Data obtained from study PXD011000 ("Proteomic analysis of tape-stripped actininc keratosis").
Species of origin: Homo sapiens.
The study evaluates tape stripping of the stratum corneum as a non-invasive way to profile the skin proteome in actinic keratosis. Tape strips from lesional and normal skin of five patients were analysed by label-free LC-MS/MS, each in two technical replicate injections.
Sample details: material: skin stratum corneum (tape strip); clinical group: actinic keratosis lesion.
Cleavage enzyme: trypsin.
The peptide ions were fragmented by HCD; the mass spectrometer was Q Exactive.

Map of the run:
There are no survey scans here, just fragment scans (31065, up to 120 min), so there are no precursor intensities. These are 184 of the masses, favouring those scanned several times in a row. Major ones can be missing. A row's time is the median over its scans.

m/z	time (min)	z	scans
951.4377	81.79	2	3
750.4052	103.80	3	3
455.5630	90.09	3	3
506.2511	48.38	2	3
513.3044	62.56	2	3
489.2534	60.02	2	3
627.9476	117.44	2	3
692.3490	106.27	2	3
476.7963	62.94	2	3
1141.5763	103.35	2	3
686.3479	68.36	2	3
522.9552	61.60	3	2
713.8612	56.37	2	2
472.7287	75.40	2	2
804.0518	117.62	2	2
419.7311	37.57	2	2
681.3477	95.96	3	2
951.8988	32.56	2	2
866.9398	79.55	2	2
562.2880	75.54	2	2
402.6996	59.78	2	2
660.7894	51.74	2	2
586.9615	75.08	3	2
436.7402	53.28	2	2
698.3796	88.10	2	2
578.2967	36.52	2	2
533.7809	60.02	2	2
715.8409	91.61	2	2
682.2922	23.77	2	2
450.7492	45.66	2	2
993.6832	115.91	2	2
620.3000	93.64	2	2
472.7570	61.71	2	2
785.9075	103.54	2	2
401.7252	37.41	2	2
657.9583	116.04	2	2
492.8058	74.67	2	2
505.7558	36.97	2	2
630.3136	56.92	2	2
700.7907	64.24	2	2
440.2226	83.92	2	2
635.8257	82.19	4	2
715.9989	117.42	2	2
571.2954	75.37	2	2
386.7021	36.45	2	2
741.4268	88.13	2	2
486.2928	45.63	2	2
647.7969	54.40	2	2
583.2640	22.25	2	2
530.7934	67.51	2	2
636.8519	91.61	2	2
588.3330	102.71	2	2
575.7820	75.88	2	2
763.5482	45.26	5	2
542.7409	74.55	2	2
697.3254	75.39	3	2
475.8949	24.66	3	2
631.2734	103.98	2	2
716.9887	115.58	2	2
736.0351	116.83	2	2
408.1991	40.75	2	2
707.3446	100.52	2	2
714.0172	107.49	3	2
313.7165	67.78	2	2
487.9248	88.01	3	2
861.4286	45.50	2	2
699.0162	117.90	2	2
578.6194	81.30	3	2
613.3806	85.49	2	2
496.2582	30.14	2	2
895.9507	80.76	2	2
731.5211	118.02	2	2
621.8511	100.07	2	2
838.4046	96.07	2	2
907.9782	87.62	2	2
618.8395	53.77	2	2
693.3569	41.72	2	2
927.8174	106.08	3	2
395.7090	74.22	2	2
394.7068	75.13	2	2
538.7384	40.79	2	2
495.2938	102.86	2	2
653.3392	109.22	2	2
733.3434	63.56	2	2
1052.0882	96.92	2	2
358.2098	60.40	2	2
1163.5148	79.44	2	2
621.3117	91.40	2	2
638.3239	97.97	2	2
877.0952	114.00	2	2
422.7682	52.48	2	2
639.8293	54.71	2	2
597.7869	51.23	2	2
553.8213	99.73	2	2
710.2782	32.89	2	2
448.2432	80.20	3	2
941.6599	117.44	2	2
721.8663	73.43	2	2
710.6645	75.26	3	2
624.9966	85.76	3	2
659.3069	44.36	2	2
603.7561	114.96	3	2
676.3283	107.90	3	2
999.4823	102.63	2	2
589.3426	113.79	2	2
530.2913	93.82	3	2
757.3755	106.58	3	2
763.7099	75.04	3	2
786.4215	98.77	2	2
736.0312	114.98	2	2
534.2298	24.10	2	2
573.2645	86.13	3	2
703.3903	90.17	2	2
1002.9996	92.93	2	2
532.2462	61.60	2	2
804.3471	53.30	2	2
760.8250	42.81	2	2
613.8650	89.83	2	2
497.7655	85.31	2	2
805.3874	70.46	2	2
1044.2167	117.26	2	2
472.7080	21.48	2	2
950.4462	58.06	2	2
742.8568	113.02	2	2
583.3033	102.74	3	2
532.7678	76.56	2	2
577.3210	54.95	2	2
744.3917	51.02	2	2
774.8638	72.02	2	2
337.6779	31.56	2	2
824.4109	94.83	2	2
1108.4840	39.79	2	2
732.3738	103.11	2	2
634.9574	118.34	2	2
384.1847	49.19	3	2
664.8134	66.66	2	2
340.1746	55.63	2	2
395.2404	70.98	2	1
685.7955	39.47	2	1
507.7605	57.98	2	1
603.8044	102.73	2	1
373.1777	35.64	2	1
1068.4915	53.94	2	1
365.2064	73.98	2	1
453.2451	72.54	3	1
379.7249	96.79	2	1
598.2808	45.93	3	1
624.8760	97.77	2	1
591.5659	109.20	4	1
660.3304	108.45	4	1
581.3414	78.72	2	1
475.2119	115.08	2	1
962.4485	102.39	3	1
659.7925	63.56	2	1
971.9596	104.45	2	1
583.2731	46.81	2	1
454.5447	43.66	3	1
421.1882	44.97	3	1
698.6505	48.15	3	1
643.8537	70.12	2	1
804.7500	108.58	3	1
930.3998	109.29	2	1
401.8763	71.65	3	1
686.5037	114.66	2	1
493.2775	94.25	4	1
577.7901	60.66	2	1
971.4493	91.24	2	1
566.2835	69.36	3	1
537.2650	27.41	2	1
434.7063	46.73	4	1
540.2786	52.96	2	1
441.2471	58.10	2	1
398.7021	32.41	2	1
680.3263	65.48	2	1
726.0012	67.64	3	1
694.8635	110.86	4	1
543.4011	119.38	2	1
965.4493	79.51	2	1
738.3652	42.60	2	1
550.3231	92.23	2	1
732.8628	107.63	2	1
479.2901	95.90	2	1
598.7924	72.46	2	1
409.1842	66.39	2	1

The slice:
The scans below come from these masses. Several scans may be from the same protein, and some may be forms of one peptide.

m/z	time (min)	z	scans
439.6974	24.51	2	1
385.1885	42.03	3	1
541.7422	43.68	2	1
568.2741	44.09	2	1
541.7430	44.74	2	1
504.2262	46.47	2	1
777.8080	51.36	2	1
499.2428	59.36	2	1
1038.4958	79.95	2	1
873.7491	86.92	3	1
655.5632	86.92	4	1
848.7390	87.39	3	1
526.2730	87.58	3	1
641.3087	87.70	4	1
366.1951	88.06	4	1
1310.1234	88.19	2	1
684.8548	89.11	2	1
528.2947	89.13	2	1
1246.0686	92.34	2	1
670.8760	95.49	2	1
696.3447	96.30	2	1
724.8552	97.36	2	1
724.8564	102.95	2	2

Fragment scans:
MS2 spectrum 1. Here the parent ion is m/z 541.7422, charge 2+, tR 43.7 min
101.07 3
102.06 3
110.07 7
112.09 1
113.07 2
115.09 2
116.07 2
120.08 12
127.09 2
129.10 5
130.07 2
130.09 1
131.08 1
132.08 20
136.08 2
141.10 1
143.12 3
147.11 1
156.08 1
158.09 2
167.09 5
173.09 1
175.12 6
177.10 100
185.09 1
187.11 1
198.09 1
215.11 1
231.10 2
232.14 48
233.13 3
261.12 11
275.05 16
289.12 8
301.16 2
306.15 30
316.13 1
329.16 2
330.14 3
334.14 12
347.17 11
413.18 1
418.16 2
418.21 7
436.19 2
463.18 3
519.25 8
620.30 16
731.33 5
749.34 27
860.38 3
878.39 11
What it could be:
1. [Carbamidomethyl]-FEETTADGR (85%)
2. another sequence or form (15%)
From: Fatty acid-binding protein 5 (FABP5, Q01469)
Peak assignments: imm(E) 102.06; imm(R-NH3) 112.09; imm(F) 120.08; y1-NH3 158.09; internal-TA 173.09; y1 175.12; a1 177.10; y2-NH3 215.11; internal-ET 231.10; y2 232.14; a2 306.15; b2-H2O 316.13; y3-H2O 329.16; y3-NH3 330.14; b2 334.14; y3 347.17; y4 418.21; b3 463.18; y5 519.25; y6 620.30; y7-H2O 731.33; y7 749.34; y8-H2O 860.38; y8 878.39

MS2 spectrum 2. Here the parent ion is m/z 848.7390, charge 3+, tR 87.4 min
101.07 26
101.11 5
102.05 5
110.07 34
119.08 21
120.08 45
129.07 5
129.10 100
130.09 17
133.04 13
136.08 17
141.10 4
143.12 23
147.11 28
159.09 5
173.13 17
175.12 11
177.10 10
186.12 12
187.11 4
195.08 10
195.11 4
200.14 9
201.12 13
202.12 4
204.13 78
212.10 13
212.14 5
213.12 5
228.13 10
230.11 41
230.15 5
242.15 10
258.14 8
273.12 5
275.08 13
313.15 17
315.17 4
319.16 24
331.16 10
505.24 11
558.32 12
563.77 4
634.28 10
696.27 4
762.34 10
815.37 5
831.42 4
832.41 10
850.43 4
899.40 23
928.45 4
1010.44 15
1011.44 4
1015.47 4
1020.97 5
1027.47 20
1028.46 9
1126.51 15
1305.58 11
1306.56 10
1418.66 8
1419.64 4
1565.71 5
What it could be:
1. KTQTVC[Carbamidomethyl]NFTD[Dehydrated]GALVQHQEWDGK (75%)
2. KTQTVC[Carbamidomethyl]NFT[Dehydrated]DGALVQHQEWDGK (15%)
From: Fatty acid-binding protein 5 (FABP5, Q01469)
Peak assignments, taking the likeliest candidate: imm(Q) 101.07; a1 101.11; imm(E) 102.05; imm(H) 110.07; imm(F) 120.08; internal-GA 129.07; y1-H2O 129.10; y1-NH3 130.09; imm(C(cam)) 133.04; y1 147.11; imm(W) 159.09; internal-TV-CO 173.13; y2-H2O 186.12; y2-NH3 187.11; internal-VQ-CO 200.14; internal-TV 201.12; internal-TQ-CO 202.12; y2 204.13; internal-TQ-H2O 212.10; b2-H2O 212.14; b2-NH3 213.12; internal-VQ 228.13; internal-TQ 230.11; b2 230.15; internal-GAL 242.15; internal-C[Carbamidomethyl]N 275.08; internal-TQT-H2O 313.15; y3 319.16; internal-TQT 331.16; y4 505.24; b5 558.32; y9(2+) 563.77; y5 634.28; y6 762.34; b7-NH3 815.37; b7 832.41; y7 899.40; y8-NH3 1010.44; y8 1027.47; y9 1126.51; b12 1305.58; b13 1418.66; y14 1565.71

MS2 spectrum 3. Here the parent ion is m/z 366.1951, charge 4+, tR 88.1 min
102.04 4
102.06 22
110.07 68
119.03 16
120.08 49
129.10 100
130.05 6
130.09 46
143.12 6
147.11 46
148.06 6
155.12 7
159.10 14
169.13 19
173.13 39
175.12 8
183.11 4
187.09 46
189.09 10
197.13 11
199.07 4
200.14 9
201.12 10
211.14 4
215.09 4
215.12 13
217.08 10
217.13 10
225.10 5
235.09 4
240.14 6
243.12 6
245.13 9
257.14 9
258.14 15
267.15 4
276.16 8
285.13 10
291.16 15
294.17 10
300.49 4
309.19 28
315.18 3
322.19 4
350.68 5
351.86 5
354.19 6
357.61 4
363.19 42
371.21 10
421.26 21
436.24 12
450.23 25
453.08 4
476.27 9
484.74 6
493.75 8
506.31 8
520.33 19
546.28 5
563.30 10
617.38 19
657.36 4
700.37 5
What it could be: unknown

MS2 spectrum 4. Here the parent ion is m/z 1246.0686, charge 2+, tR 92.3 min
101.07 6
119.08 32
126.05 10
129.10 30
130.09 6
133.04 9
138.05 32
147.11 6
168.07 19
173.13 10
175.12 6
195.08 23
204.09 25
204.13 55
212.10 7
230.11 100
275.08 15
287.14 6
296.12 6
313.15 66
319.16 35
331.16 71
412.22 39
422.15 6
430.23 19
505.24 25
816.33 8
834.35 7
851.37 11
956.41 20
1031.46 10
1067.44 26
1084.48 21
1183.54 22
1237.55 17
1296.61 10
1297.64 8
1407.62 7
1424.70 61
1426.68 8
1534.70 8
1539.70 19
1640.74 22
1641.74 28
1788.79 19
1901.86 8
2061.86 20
What it could be:
1. TQTVC[Carbamidomethyl]NFTDGALVQH[Carbamidomethyl]QEWDGK (60%)
2. TQTVC[Carbamidomethyl]NFTDGALVQHQE[Carbamidomethyl]WDGK (15%)
3. another sequence or form (25%)
From: Fatty acid-binding protein 5 (FABP5, Q01469) (or a close relative), if the peptide is right
Peak assignments, taking the likeliest candidate: imm(Q) 101.07; y1-H2O 129.10; y1-NH3 130.09; imm(C(cam)) 133.04; y1 147.11; y2 204.13; b2-H2O 212.10; b2 230.11; internal-C[Carbamidomethyl]N 275.08; b3-H2O 313.15; y3 319.16; b3 331.16; b4-H2O 412.22; internal-C[Carbamidomethyl]NF 422.15; b4 430.23; y4 505.24; b7-NH3 834.35; b7 851.37; y7 956.41; y17(2+) 1031.46; b9 1067.44; y8 1084.48; y9 1183.54; p-NH3(2+) 1237.55; y10 1296.61; y12 1424.70; y13 1539.70; y14 1640.74; y14 13C 1641.74; y16 1901.86

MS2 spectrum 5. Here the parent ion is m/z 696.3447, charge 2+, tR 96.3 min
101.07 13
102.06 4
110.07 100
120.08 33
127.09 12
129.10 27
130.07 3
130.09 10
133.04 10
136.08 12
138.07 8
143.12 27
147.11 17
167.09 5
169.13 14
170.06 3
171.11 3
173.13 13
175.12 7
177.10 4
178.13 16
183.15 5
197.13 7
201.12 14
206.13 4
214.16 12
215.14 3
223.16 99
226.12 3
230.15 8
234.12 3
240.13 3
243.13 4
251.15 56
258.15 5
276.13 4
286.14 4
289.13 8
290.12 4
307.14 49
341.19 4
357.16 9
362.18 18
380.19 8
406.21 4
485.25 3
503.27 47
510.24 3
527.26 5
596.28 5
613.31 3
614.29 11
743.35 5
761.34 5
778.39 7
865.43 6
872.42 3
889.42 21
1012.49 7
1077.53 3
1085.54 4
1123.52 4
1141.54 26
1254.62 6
What it could be:
1. HIEFSFQPVC[Carbamidomethyl]K (99%)
From: Interleukin-37 (IL37, Q9NZH6)
Peak assignments: imm(Q) 101.07; imm(E) 102.06; imm(H) 110.07; imm(F) 120.08; y1-H2O 129.10; y1-NH3 130.09; imm(C(cam)) 133.04; y1 147.11; internal-PV-CO 169.13; internal-PV 197.13; internal-IE-CO 215.14; a2 223.16; internal-QP 226.12; internal-IE 243.13; b2 251.15; internal-FQ 276.13; y2-H2O 289.13; y2-NH3 290.12; y2 307.14; internal-PVC[Carbamidomethyl] 357.16; b3-H2O 362.18; b3 380.19; y3 406.21; y4-H2O 485.25; y4 503.27; b4 527.26; b5-H2O 596.28; b5 614.29; b6-H2O 743.35; y6 778.39; y7 865.43; b7 889.42; y8 1012.49; b9 1085.54; y9-H2O 1123.52; y9 1141.54; y10 1254.62

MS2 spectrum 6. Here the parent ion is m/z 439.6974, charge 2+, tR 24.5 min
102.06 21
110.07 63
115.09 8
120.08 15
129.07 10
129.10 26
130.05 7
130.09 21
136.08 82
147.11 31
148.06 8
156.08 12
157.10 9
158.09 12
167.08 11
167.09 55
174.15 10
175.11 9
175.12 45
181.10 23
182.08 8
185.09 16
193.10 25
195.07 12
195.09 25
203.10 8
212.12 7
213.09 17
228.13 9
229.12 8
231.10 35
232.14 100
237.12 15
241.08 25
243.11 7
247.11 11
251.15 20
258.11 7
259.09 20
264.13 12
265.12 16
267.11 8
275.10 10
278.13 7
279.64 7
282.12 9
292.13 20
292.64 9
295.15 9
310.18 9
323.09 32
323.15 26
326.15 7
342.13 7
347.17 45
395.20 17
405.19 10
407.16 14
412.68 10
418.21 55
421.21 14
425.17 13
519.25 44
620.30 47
Relative to scan 1, the neutral mass is about 204.09 Da lighter. The peaks in common include that scan's y1, y2, y3, y4, y5 and y6. Shifted by that mass: scan 1's b3 to 259.09 (b2 here).
What it could be:
1. EETTADGR (99%)
From: Fatty acid-binding protein 5 (FABP5, Q01469)
Peak assignments: a1 102.06; y1-NH3 158.09; y1 175.12; a2 231.10; y2 232.14; b2-H2O 241.08; b2 259.09; b3-H2O 342.13; y3 347.17; y4 418.21; y5 519.25; y6 620.30

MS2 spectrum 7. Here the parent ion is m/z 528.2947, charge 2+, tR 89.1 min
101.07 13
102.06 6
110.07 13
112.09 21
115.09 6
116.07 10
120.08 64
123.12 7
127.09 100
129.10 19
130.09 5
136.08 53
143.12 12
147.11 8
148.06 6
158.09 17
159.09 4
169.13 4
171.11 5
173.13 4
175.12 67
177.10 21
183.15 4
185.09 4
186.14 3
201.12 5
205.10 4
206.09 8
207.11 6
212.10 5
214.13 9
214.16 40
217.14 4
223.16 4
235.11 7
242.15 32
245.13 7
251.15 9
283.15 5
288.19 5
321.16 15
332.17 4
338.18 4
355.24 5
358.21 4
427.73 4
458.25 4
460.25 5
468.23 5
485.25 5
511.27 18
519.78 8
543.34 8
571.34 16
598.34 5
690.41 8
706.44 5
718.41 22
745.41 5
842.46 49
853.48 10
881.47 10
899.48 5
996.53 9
What it could be:
1. [Carbamidomethyl]-RPFIFYR (85%)
2. another sequence or form (15%)
From: Interleukin-37 (IL37, Q9NZH6)
Peak assignments: imm(R-NH3) 112.09; imm(F) 120.08; imm(Y) 136.08; y1-NH3 158.09; y1 175.12; a1 186.14; b1 214.13; internal-PF-CO 217.14; internal-PF 245.13; y2-NH3 321.16; y2 338.18; internal-PFI 358.21; b3 458.25; y3-NH3 468.23; y3 485.25; p-NH3(2+) 519.78; a4 543.34; b4 571.34; y4 598.34; a5 690.41; b5 718.41; y5 745.41; y6 842.46; a6 853.48; b6 881.47

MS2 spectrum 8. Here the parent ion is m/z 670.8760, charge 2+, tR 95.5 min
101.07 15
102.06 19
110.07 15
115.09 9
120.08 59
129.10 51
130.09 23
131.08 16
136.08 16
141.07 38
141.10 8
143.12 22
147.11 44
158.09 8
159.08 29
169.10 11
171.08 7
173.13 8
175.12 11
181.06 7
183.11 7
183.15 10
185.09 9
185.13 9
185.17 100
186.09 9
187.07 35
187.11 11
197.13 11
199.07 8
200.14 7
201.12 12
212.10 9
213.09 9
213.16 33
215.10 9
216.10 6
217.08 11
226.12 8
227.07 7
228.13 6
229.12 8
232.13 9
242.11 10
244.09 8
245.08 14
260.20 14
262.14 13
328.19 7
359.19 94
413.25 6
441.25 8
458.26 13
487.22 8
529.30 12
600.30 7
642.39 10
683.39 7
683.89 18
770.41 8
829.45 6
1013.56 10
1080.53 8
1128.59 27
What it could be:
1. VLDSGNLIAVPDK (99%)
From: Interleukin-37 (IL37, Q9NZH6)
Peak assignments: y1-H2O 129.10; y1-NH3 130.09; y1 147.11; a2 185.17; b2 213.16; y2 262.14; b3 328.19; y3 359.19; y4 458.26; y5 529.30; y6 642.39; y10 1013.56; y11 1128.59

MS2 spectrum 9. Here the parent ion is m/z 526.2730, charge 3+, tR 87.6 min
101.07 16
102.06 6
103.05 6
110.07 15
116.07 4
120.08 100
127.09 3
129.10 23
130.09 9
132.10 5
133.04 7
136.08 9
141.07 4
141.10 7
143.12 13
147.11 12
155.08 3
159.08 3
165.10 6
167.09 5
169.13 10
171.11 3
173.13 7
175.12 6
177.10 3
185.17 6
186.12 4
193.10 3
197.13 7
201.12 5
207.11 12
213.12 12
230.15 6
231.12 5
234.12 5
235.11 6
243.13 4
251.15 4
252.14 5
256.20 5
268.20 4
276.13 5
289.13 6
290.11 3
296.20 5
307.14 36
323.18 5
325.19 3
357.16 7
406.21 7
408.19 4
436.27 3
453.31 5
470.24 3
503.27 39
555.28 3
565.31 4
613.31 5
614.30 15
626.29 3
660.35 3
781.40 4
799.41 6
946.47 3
Compared with scan 5, the neutral mass is about 185.12 Da heavier. The peaks in common include that scan's y1, y2, y3 and y4. Moved by the same mass: scan 5's b2 to 436.27 (b3 here), b3 to 565.31 (b4 here), b5 to 799.41 (b6 here).
What it could be:
1. [Carbamidomethyl]-KHIEFSFQPVC[Carbamidomethyl]K (55%)
2. KH[Carbamidomethyl]IEFSFQPVC[Carbamidomethyl]K (15%)
3. another sequence or form (30%)
From: Interleukin-37 (IL37, Q9NZH6), if the peptide is right
Peak assignments, taking the likeliest candidate: imm(Q) 101.07; imm(E) 102.06; imm(H) 110.07; imm(F) 120.08; y1-H2O 129.10; y1-NH3 130.09; imm(C(cam)) 133.04; y1 147.11; internal-PV-CO 169.13; b1 186.12; internal-PV 197.13; internal-FS-CO 207.11; internal-FS 235.11; internal-IE 243.13; internal-HI 251.15; y4(2+) 252.14; internal-FQ 276.13; y2-H2O 289.13; y2-NH3 290.11; y2 307.14; b2 323.18; internal-QPV 325.19; internal-PVC[Carbamidomethyl] 357.16; y3 406.21; b3 436.27; y4 503.27; b4 565.31; y5-NH3 614.30; b6-H2O 781.40; b6 799.41; b7 946.47

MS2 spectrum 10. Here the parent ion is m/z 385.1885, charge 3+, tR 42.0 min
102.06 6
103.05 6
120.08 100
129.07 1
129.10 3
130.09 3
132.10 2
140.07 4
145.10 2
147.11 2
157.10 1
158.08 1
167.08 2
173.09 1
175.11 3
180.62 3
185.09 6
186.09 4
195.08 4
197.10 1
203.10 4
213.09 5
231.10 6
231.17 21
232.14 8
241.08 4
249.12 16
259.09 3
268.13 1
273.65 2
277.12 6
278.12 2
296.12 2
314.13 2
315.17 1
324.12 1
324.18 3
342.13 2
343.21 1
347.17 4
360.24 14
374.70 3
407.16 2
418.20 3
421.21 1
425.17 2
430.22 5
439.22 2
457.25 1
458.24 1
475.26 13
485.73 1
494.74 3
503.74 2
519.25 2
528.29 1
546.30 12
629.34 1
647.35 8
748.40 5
What it could be:
1. FEETTADGRK (99%)
From: Fatty acid-binding protein 5 (FABP5, Q01469)
Peak assignments: imm(E) 102.06; imm(F) 120.08; y1-H2O 129.10; y1-NH3 130.09; internal-TA-CO 145.10; y1 147.11; internal-TA 173.09; internal-TT-CO 175.11; y3(2+) 180.62; internal-TT-H2O 185.09; internal-TT 203.10; internal-ET-H2O 213.09; internal-ET 231.10; internal-EE-H2O 241.08; a2 249.12; internal-EE 259.09; y5(2+) 273.65; b2 277.12; y6-H2O(2+) 315.17; y6(2+) 324.18; y3-NH3 343.21; y3 360.24; y7(2+) 374.70; y8-H2O(2+) 430.22; y8(2+) 439.22; y4-H2O 457.25; y4-NH3 458.24; y4 475.26; y9-H2O(2+) 494.74; y9(2+) 503.74; y5-H2O 528.29; y5 546.30; y6-H2O 629.34; y6 647.35; y7 748.40

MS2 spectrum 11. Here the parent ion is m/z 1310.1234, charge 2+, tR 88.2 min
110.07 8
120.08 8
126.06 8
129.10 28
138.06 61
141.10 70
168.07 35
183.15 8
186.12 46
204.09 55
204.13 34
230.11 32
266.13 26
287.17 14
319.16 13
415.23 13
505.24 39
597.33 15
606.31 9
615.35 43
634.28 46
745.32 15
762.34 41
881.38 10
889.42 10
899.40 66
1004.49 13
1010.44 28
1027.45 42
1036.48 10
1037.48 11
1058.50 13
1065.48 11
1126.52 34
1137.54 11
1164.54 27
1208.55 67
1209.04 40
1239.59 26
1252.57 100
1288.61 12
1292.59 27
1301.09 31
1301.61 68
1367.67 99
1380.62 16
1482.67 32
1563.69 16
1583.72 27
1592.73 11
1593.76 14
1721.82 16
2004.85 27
What it could be:
1. [Carbamidomethyl]-KTQTVC[Carbamidomethyl]NFTDGALVQHQEWDGK (85%)
2. another sequence or form (15%)
From: Fatty acid-binding protein 5 (FABP5, Q01469)
Peak assignments: imm(H) 110.07; imm(F) 120.08; y1-H2O 129.10; b1 186.12; y2 204.13; internal-TQ 230.11; internal-QH 266.13; b2 287.17; y3 319.16; b3 415.23; y4 505.24; b5-H2O 597.33; b5 615.35; y5 634.28; y6-NH3 745.32; y6 762.34; y7-H2O 881.38; b7 889.42; y7 899.40; y8-NH3 1010.44; y8 1027.45; b8 1036.48; b8 13C 1037.48; y9 1126.52; b9 1137.54; b20(2+) 1208.55; y21-NH3(2+) 1209.04; y10 1239.59; b10 1252.57; p-H2O(2+) 1301.09; p-NH3(2+) 1301.61; y12 1367.67; b12 1380.62; y13 1482.67; y14 1583.72; y17 2004.85

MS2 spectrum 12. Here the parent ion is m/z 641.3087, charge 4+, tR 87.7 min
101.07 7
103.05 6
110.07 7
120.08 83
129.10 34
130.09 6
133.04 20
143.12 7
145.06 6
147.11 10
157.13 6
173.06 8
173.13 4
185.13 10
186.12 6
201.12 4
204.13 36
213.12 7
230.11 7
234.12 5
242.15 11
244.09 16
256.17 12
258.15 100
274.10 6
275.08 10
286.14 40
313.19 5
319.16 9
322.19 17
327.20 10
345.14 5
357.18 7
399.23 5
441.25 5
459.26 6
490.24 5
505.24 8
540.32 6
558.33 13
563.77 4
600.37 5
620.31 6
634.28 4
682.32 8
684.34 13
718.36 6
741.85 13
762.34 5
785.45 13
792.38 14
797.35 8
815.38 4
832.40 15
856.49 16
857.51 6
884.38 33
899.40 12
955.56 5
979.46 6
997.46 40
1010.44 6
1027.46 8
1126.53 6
Against scan 11, this peptide measures about 57.03 Da lighter. Shared peaks include scan 11's y2, y3, y4, y5, y6, y7, y8 and y9. Shifted by that mass: scan 11's b5 to 558.33, b7 to 832.40, b8 to 979.46.
What it could be:
1. KTQTVC[Carbamidomethyl]NFTDGALVQHQEWDGK (99%)
From: Fatty acid-binding protein 5 (FABP5, Q01469)
Peak assignments: imm(Q) 101.07; imm(H) 110.07; imm(F) 120.08; y1-H2O 129.10; y1-NH3 130.09; imm(C(cam)) 133.04; y1 147.11; y2-H2O 186.12; y2 204.13; b2-NH3 213.12; internal-GAL 242.15; internal-DGA 244.09; internal-TDG 274.10; y3 319.16; internal-TDGA 345.14; internal-DGAL 357.18; b4-H2O 441.25; b4 459.26; b8(2+) 490.24; y4 505.24; b5-H2O 540.32; b5 558.33; y9(2+) 563.77; y10(2+) 620.31; y5 634.28; y12(2+) 684.34; b6 718.36; y13(2+) 741.85; y6 762.34; y14(2+) 792.38; b7-NH3 815.38; b7 832.40; y7 899.40; b8 979.46; y8-NH3 1010.44; y8 1027.46; y9 1126.53

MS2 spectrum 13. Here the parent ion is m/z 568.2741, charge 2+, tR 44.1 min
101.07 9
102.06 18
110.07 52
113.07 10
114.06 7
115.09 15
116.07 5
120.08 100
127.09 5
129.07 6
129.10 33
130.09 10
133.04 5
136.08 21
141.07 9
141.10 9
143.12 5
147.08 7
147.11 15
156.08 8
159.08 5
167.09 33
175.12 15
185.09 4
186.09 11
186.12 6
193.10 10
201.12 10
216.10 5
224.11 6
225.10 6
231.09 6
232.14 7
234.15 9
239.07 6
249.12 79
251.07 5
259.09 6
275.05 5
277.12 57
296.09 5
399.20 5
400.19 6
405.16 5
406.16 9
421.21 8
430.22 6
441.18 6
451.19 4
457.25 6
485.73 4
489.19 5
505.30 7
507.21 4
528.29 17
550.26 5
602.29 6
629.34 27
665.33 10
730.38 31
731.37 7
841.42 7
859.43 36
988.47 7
Relative to scan 10, this peptide measures about 18.01 Da lighter. The peaks in common include scan 10's b2 and y1. Moved by the same mass, divided by the ion's charge: that scan's y4 to 457.25, y5 to 528.29, y6 to 629.34, y7 to 730.38, y8(2+) to 430.22.
What it could be:
1. FEETTAD[Dehydrated]GRK (85%)
2. another sequence or form (15%)
From: Fatty acid-binding protein 5 (FABP5, Q01469)
Peak assignments: imm(E) 102.06; imm(F) 120.08; y1-H2O 129.10; y1-NH3 130.09; y1 147.11; a2 249.12; internal-EE 259.09; b2 277.12; b3 406.16; y8-H2O(2+) 421.21; y8(2+) 430.22; y4 457.25; y9-H2O(2+) 485.73; b4 507.21; y5 528.29; y6 629.34; y7 730.38; y8-H2O 841.42; y8 859.43; y9 988.47

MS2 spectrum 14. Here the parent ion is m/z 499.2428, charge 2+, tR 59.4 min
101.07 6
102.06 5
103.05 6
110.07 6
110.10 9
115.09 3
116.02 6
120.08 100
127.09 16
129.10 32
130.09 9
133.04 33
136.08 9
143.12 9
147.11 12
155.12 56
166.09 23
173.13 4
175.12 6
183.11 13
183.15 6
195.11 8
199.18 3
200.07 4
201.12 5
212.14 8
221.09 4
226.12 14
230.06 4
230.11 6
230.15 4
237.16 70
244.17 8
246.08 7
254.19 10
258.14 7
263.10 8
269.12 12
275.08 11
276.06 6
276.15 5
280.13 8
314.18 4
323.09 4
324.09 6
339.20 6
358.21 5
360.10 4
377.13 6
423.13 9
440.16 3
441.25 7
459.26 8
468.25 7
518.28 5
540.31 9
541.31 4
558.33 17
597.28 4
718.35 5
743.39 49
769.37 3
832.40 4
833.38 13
Against scan 12, this peptide measures about 1564.73 Da lighter. Shared peaks include that scan's b4, b5, b6 and b7.
What it could be:
1. KTQTVC[Carbamidomethyl]NF (99%)
From: Fatty acid-binding protein 5 (FABP5, Q01469)
Peak assignments: imm(Q) 101.07; imm(F) 120.08; imm(C(cam)) 133.04; y1 166.09; b2-H2O 212.14; b2 230.15; y2-NH3 263.10; y2 280.13; b3 358.21; y3-NH3 423.13; y3 440.16; b4-H2O 441.25; b4 459.26; b5-H2O 540.31; b5 558.33; b6 718.35; b7 832.40

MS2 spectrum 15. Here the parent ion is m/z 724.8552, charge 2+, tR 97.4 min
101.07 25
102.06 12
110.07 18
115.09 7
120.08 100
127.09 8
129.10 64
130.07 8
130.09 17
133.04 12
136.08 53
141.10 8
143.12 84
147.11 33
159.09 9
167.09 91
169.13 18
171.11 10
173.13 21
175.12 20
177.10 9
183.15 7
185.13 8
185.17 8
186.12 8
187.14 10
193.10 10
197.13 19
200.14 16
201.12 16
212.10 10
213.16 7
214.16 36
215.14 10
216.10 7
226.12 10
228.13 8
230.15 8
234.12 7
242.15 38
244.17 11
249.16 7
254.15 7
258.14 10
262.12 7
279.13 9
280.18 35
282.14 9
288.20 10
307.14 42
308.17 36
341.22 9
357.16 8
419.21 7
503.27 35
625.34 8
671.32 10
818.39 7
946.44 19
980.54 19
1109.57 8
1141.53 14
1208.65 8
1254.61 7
Against scan 5, this peptide measures about 57.02 Da heavier. Shared peaks include scan 5's y1, y2, y4, y9 and y10. Moved by the same mass: that scan's b2 to 308.17, b5 to 671.32, b7 to 946.44.
What it could be:
1. H[Carbamidomethyl]IEFSFQPVC[Carbamidomethyl]K (70%)
2. [Carbamidomethyl]-HIEFSFQPVC[Carbamidomethyl]K (15%)
3. another sequence or form (15%)
From: Interleukin-37 (IL37, Q9NZH6)
Peak assignments, taking the likeliest candidate: imm(Q) 101.07; imm(E) 102.06; imm(H) 110.07; imm(F) 120.08; y1-H2O 129.10; y1-NH3 130.09; imm(C(cam)) 133.04; y1 147.11; a1 167.09; a2 280.18; y2 307.14; b2 308.17; internal-PVC[Carbamidomethyl] 357.16; b3-H2O 419.21; y4 503.27; b5 671.32; b6 818.39; b7 946.44; y9 1141.53; y10 1254.61

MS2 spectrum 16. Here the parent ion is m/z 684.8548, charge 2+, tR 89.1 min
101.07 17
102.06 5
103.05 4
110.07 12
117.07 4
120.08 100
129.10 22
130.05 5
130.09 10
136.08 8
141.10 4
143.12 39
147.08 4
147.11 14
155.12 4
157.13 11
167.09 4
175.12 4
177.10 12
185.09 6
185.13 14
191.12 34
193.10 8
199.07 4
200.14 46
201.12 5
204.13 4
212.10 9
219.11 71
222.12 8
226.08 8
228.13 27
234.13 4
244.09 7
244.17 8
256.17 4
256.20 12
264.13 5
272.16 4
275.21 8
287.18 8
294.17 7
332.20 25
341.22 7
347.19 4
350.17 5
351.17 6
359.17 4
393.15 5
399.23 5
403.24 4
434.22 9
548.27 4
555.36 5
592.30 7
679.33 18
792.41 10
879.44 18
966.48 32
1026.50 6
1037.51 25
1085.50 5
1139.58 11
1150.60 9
What it could be:
1. FALASSLSSASAEK (99%)
From: Interleukin-37 (IL37, Q9NZH6)
Peak assignments: imm(E) 102.06; imm(F) 120.08; y1-H2O 129.10; y1-NH3 130.09; y1 147.11; internal-AL-CO 157.13; internal-AL 185.13; a2 191.12; internal-SL 201.12; b2 219.11; internal-ALA 256.17; internal-LAS 272.16; b3 332.20; y3 347.19; b4 403.24; y4 434.22; y7 679.33; y8 792.41; y9 879.44; y10 966.48; y11 1037.51; y12 1150.60

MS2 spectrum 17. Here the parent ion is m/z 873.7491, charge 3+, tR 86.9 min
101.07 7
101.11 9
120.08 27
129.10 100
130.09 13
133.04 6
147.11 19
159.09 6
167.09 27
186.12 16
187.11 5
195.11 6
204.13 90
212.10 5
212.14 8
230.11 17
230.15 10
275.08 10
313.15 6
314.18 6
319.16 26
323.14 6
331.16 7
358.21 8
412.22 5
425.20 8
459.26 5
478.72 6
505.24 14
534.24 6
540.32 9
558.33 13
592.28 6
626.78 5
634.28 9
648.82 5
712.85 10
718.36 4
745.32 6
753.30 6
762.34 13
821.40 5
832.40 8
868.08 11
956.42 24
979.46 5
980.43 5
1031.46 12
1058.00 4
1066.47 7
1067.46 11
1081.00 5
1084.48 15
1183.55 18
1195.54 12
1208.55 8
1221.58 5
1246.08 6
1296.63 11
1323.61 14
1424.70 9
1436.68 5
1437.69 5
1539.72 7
The same neutral mass as scan 11, in a different charge state. A modification may sit on another residue here, which would move the fragments between the two sites. Shared peaks include that scan's b20(2+), y2, y3, y4, y5 and y6.
What it could be:
1. KTQTVC[Carbamidomethyl]NFTDGALVQH[Carbamidomethyl]QEWDGK (90%)
From: Fatty acid-binding protein 5 (FABP5, Q01469)
Peak assignments: imm(Q) 101.07; a1 101.11; imm(F) 120.08; y1-H2O 129.10; y1-NH3 130.09; imm(C(cam)) 133.04; y1 147.11; imm(W) 159.09; y2-H2O 186.12; y2-NH3 187.11; y2 204.13; internal-TQ-H2O 212.10; b2-H2O 212.14; internal-TQ 230.11; b2 230.15; internal-C[Carbamidomethyl]N 275.08; internal-TQT-H2O 313.15; y3 319.16; internal-QH[Carbamidomethyl] 323.14; internal-TQT 331.16; b3 358.21; b4 459.26; y7(2+) 478.72; y4 505.24; y8-NH3(2+) 534.24; b5-H2O 540.32; b5 558.33; y9(2+) 592.28; b11(2+) 626.78; y5 634.28; y10(2+) 648.82; y12(2+) 712.85; b6 718.36; y6-NH3 745.32; y6 762.34; b7 832.40; p-NH3(3+) 868.08; y7 956.42; b8 979.46; y17(2+) 1031.46; b18(2+) 1058.00; y8-H2O 1066.47; y8-NH3 1067.46; y18(2+) 1081.00; y8 1084.48; y9 1183.55; b10 1195.54; b20(2+) 1208.55; y21(2+) 1246.08; y10 1296.63; b12 1323.61; y12 1424.70; b13 1436.68; b13 13C 1437.69; y13 1539.72

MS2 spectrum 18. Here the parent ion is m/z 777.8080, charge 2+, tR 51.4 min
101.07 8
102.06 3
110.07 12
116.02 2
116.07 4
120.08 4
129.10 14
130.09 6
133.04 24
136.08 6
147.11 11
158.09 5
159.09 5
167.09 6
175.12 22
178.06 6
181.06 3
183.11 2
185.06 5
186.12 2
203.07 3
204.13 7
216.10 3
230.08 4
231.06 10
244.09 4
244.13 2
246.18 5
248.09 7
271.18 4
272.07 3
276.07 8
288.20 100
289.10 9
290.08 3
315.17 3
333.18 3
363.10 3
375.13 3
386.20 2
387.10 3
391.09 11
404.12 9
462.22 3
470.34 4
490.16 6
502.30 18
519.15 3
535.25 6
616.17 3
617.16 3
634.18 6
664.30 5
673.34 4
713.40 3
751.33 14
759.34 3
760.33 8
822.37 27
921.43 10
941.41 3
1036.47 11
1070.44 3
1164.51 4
What it could be:
1. DDC[Carbamidomethyl]QDVASEC[Carbamidomethyl]EVK (99%)
From: Thioredoxin (TXN, P10599)
Peak assignments: imm(Q) 101.07; imm(E) 102.06; y1-H2O 129.10; y1-NH3 130.09; imm(C(cam)) 133.04; y1 147.11; a2 203.07; b2 231.06; y2 246.18; a3 363.10; b3 391.09; internal-DC[Carbamidomethyl]Q 404.12; b4 519.15; y4 535.25; b5-H2O 616.17; b5-NH3 617.16; b5 634.18; y5 664.30; y6 751.33; y7 822.37; y8 921.43; y9 1036.47

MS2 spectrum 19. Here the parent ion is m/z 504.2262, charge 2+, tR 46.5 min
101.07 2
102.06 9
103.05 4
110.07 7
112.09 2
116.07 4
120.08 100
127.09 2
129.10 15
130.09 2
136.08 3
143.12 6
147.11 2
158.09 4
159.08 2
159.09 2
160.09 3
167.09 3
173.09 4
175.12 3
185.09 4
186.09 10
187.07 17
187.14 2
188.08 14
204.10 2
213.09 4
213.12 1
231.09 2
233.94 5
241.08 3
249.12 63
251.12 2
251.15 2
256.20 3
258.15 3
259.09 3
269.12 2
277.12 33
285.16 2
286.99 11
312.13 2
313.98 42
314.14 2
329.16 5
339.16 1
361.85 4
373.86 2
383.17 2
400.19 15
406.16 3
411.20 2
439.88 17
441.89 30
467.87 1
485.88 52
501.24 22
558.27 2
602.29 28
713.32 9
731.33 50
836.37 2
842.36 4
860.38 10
Compared with scan 13, this peptide measures about 128.10 Da lighter. Recurring here: scan 13's b2 and b3. Shifted by that mass: that scan's y4 to 329.16 (y3 here), y5 to 400.19 (y4 here), y6 to 501.24 (y5 here), y7 to 602.29 (y6 here), y8 to 731.33 (y7 here).
What it could be:
1. FEETTAD[Dehydrated]GR (90%)
From: Fatty acid-binding protein 5 (FABP5, Q01469)
Peak assignments: imm(E) 102.06; imm(R-NH3) 112.09; imm(F) 120.08; y1-NH3 158.09; internal-TA 173.09; y1 175.12; internal-EE-H2O 241.08; a2 249.12; y5(2+) 251.12; internal-EE 259.09; b2 277.12; y3-NH3 312.13; y3 329.16; y4-NH3 383.17; y4 400.19; b3 406.16; y5 501.24; y6 602.29; y7-H2O 713.32; y7 731.33; y8-H2O 842.36; y8 860.38

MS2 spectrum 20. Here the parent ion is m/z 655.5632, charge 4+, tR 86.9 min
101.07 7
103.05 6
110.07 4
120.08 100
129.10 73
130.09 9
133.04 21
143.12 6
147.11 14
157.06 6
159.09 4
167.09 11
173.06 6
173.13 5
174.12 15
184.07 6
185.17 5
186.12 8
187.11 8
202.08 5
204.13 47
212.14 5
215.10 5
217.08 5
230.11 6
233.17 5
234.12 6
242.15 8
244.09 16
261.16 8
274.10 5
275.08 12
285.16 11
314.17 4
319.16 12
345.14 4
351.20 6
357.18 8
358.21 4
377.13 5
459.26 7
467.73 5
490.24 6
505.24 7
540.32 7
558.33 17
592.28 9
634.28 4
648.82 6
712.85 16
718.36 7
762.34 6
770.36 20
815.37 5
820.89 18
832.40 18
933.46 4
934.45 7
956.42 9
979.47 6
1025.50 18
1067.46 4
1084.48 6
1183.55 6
Same neutral mass as scan 17, in a different charge state and at about the same time. Shared peaks include scan 17's y5, y6, y7, y8, y9, y9(2+), y10(2+) and y12(2+).
What it could be:
1. KTQTVC[Carbamidomethyl]NFTDGALVQH[Carbamidomethyl]QEWDGK (90%)
From: Fatty acid-binding protein 5 (FABP5, Q01469)
Peak assignments: imm(Q) 101.07; imm(H) 110.07; imm(F) 120.08; y1-H2O 129.10; y1-NH3 130.09; imm(C(cam)) 133.04; y1 147.11; imm(W) 159.09; internal-DG 173.06; y2-H2O 186.12; y2-NH3 187.11; y2 204.13; b2-H2O 212.14; internal-TD 217.08; internal-TQ 230.11; internal-GAL 242.15; internal-DGA 244.09; internal-TDG 274.10; internal-C[Carbamidomethyl]N 275.08; y3 319.16; internal-TDGA 345.14; internal-DGAL 357.18; b3 358.21; b4 459.26; b8(2+) 490.24; y4 505.24; b5-H2O 540.32; b5 558.33; y9(2+) 592.28; y5 634.28; y10(2+) 648.82; y12(2+) 712.85; b6 718.36; y6 762.34; y13(2+) 770.36; b7-NH3 815.37; y14(2+) 820.89; b7 832.40; y7 956.42; b8 979.47; y8-NH3 1067.46; y8 1084.48; y9 1183.55

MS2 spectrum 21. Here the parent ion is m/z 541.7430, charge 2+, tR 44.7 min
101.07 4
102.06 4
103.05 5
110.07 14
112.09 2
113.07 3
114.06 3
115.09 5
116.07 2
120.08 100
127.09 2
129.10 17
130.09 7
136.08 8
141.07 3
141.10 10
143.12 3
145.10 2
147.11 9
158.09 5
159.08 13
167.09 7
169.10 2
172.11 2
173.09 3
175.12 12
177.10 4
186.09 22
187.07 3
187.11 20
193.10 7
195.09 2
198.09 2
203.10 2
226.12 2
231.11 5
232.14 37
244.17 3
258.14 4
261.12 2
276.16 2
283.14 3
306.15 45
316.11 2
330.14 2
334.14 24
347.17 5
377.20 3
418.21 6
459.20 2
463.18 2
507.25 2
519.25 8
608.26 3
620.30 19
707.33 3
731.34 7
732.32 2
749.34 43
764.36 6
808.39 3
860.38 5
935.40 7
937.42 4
Same precursor as scan 1. The peaks in common include that scan's b3, y1, y2, y3, y4, y5, y6 and y7.
What it could be:
1. [Carbamidomethyl]-FEETTADGR (65%)
2. FE[Carbamidomethyl]ETTADGR (20%)
From: Fatty acid-binding protein 5 (FABP5, Q01469)
Peak assignments, taking the likeliest candidate: imm(E) 102.06; imm(R-NH3) 112.09; imm(F) 120.08; internal-TA-CO 145.10; y1-NH3 158.09; internal-AD-CO 159.08; internal-TA 173.09; y1 175.12; a1 177.10; internal-AD 187.07; internal-TT 203.10; y2 232.14; a2 306.15; b2 334.14; y3 347.17; y4 418.21; b3 463.18; y5 519.25; y6 620.30; y7-H2O 731.34; y7 749.34; y8-H2O 860.38

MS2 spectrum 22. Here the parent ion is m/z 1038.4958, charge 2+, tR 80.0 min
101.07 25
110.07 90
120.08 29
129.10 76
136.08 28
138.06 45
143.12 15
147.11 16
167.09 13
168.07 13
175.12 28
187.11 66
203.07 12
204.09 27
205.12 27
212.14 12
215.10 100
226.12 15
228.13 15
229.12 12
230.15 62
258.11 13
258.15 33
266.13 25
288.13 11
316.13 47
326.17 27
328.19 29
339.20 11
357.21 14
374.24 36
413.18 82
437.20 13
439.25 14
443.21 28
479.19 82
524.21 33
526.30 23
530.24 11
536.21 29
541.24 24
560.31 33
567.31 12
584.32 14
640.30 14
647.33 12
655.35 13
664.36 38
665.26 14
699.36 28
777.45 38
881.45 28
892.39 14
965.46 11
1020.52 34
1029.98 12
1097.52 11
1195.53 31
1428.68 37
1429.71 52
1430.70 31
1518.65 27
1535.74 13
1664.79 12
Compared with scan 12, this peptide measures about 486.23 Da lighter. Shifted by that mass: scan 12's y7 to 413.18 (y3 here), y8 to 541.24 (y4 here), y9 to 640.30 (y5 here).
What it could be:
1. KTQTVC[Carbamidomethyl]NFTDGALVQHQE (90%)
From: Fatty acid-binding protein 5 (FABP5, Q01469)
Peak assignments: imm(Q) 101.07; imm(H) 110.07; imm(F) 120.08; b2-H2O 212.14; b2 230.15; y2-H2O 258.11; y3 413.18; y4-NH3 524.21; y4 541.24; y5 640.30; y8 881.45; p-NH3(2+) 1029.98; y10 1097.52; b10 1195.53; y13 1518.65; b14 1535.74

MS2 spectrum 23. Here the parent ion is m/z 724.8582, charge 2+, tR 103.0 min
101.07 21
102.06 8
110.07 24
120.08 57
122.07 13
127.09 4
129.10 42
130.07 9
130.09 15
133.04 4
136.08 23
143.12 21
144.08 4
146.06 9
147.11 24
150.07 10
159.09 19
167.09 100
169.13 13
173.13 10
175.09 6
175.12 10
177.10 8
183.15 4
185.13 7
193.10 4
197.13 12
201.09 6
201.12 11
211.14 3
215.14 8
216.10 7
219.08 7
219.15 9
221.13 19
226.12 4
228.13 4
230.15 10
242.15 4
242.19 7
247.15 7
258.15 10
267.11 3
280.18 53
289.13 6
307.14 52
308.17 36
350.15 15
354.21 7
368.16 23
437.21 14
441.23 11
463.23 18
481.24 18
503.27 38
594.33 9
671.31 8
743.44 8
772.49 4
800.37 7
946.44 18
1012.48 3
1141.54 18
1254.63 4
Against scan 5, this peptide measures about 57.03 Da heavier. The peaks in common include scan 5's y1, y2, y4, y9 and y10. Moved by the same mass: that scan's b2 to 308.17, b3 to 437.21, b5 to 671.31, b7 to 946.44.
What it could be:
1. [Carbamidomethyl]-HIEFSFQPVC[Carbamidomethyl]K (50%)
2. H[Carbamidomethyl]IEFSFQPVC[Carbamidomethyl]K (35%)
3. another sequence or form (15%)
From: Interleukin-37 (IL37, Q9NZH6)
Peak assignments, taking the likeliest candidate: imm(Q) 101.07; imm(E) 102.06; imm(H) 110.07; imm(F) 120.08; y1-H2O 129.10; y1-NH3 130.09; imm(C(cam)) 133.04; y1 147.11; a1 167.09; internal-PV-CO 169.13; internal-PV 197.13; internal-QP 226.12; a2 280.18; y2-H2O 289.13; y2 307.14; b2 308.17; b3 437.21; y4 503.27; b5 671.31; b6-H2O 800.37; b7 946.44; y9 1141.54; y10 1254.63

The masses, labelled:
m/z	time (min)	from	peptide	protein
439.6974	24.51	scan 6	EETTADGR	FABP5
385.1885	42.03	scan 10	FEETTADGRK	FABP5
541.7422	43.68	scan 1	[Carbamidomethyl]-FEETTADGR	FABP5
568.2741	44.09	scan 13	FEETTAD[Dehydrated]GRK	FABP5
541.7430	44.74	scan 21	[Carbamidomethyl]-FEETTADGR (site uncertain)	FABP5
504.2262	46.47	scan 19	FEETTAD[Dehydrated]GR	FABP5
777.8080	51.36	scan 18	DDC[Carbamidomethyl]QDVASEC[Carbamidomethyl]EVK	TXN
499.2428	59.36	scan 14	KTQTVC[Carbamidomethyl]NF	FABP5
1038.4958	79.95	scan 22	KTQTVC[Carbamidomethyl]NFTDGALVQHQE	FABP5
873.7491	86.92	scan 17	KTQTVC[Carbamidomethyl]NFTDGALVQH[Carbamidomethyl]QEWDGK	FABP5
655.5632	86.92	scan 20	KTQTVC[Carbamidomethyl]NFTDGALVQH[Carbamidomethyl]QEWDGK	FABP5
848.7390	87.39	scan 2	KTQTVC[Carbamidomethyl]NFTD[Dehydrated]GALVQHQEWDGK (site uncertain)	FABP5
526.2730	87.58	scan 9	[Carbamidomethyl]-KHIEFSFQPVC[Carbamidomethyl]K (uncertain)	IL37, if the peptide is right
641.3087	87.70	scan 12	KTQTVC[Carbamidomethyl]NFTDGALVQHQEWDGK	FABP5
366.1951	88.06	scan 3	not assigned	-
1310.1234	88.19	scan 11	[Carbamidomethyl]-KTQTVC[Carbamidomethyl]NFTDGALVQHQEWDGK	FABP5
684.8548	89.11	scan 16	FALASSLSSASAEK	IL37
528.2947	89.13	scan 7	[Carbamidomethyl]-RPFIFYR	IL37
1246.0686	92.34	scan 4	TQTVC[Carbamidomethyl]NFTDGALVQH[Carbamidomethyl]QEWDGK (uncertain)	FABP5 (or a close relative), if the peptide is right
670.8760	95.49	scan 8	VLDSGNLIAVPDK	IL37
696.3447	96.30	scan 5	HIEFSFQPVC[Carbamidomethyl]K	IL37
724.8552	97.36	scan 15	H[Carbamidomethyl]IEFSFQPVC[Carbamidomethyl]K (site uncertain)	IL37
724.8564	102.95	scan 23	[Carbamidomethyl]-HIEFSFQPVC[Carbamidomethyl]K (site uncertain)	IL37

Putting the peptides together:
- Scans 1, 2, 6, 10, 11, 12, 13, 14, 17, 19, 20, 21 and 22: 6 peptides of Fatty acid-binding protein 5 (FABP5, Q01469). These scans cover residues 73-103 of its 135 residues. Scan 4 may belong here too.
- Scans 5, 7, 8, 15, 16 and 23: 4 peptides of Interleukin-37 (IL37, Q9NZH6). These scans cover residues 71-83, 92-105, 152-158 and 198-208 of its 218 residues. Scan 9 may belong here too.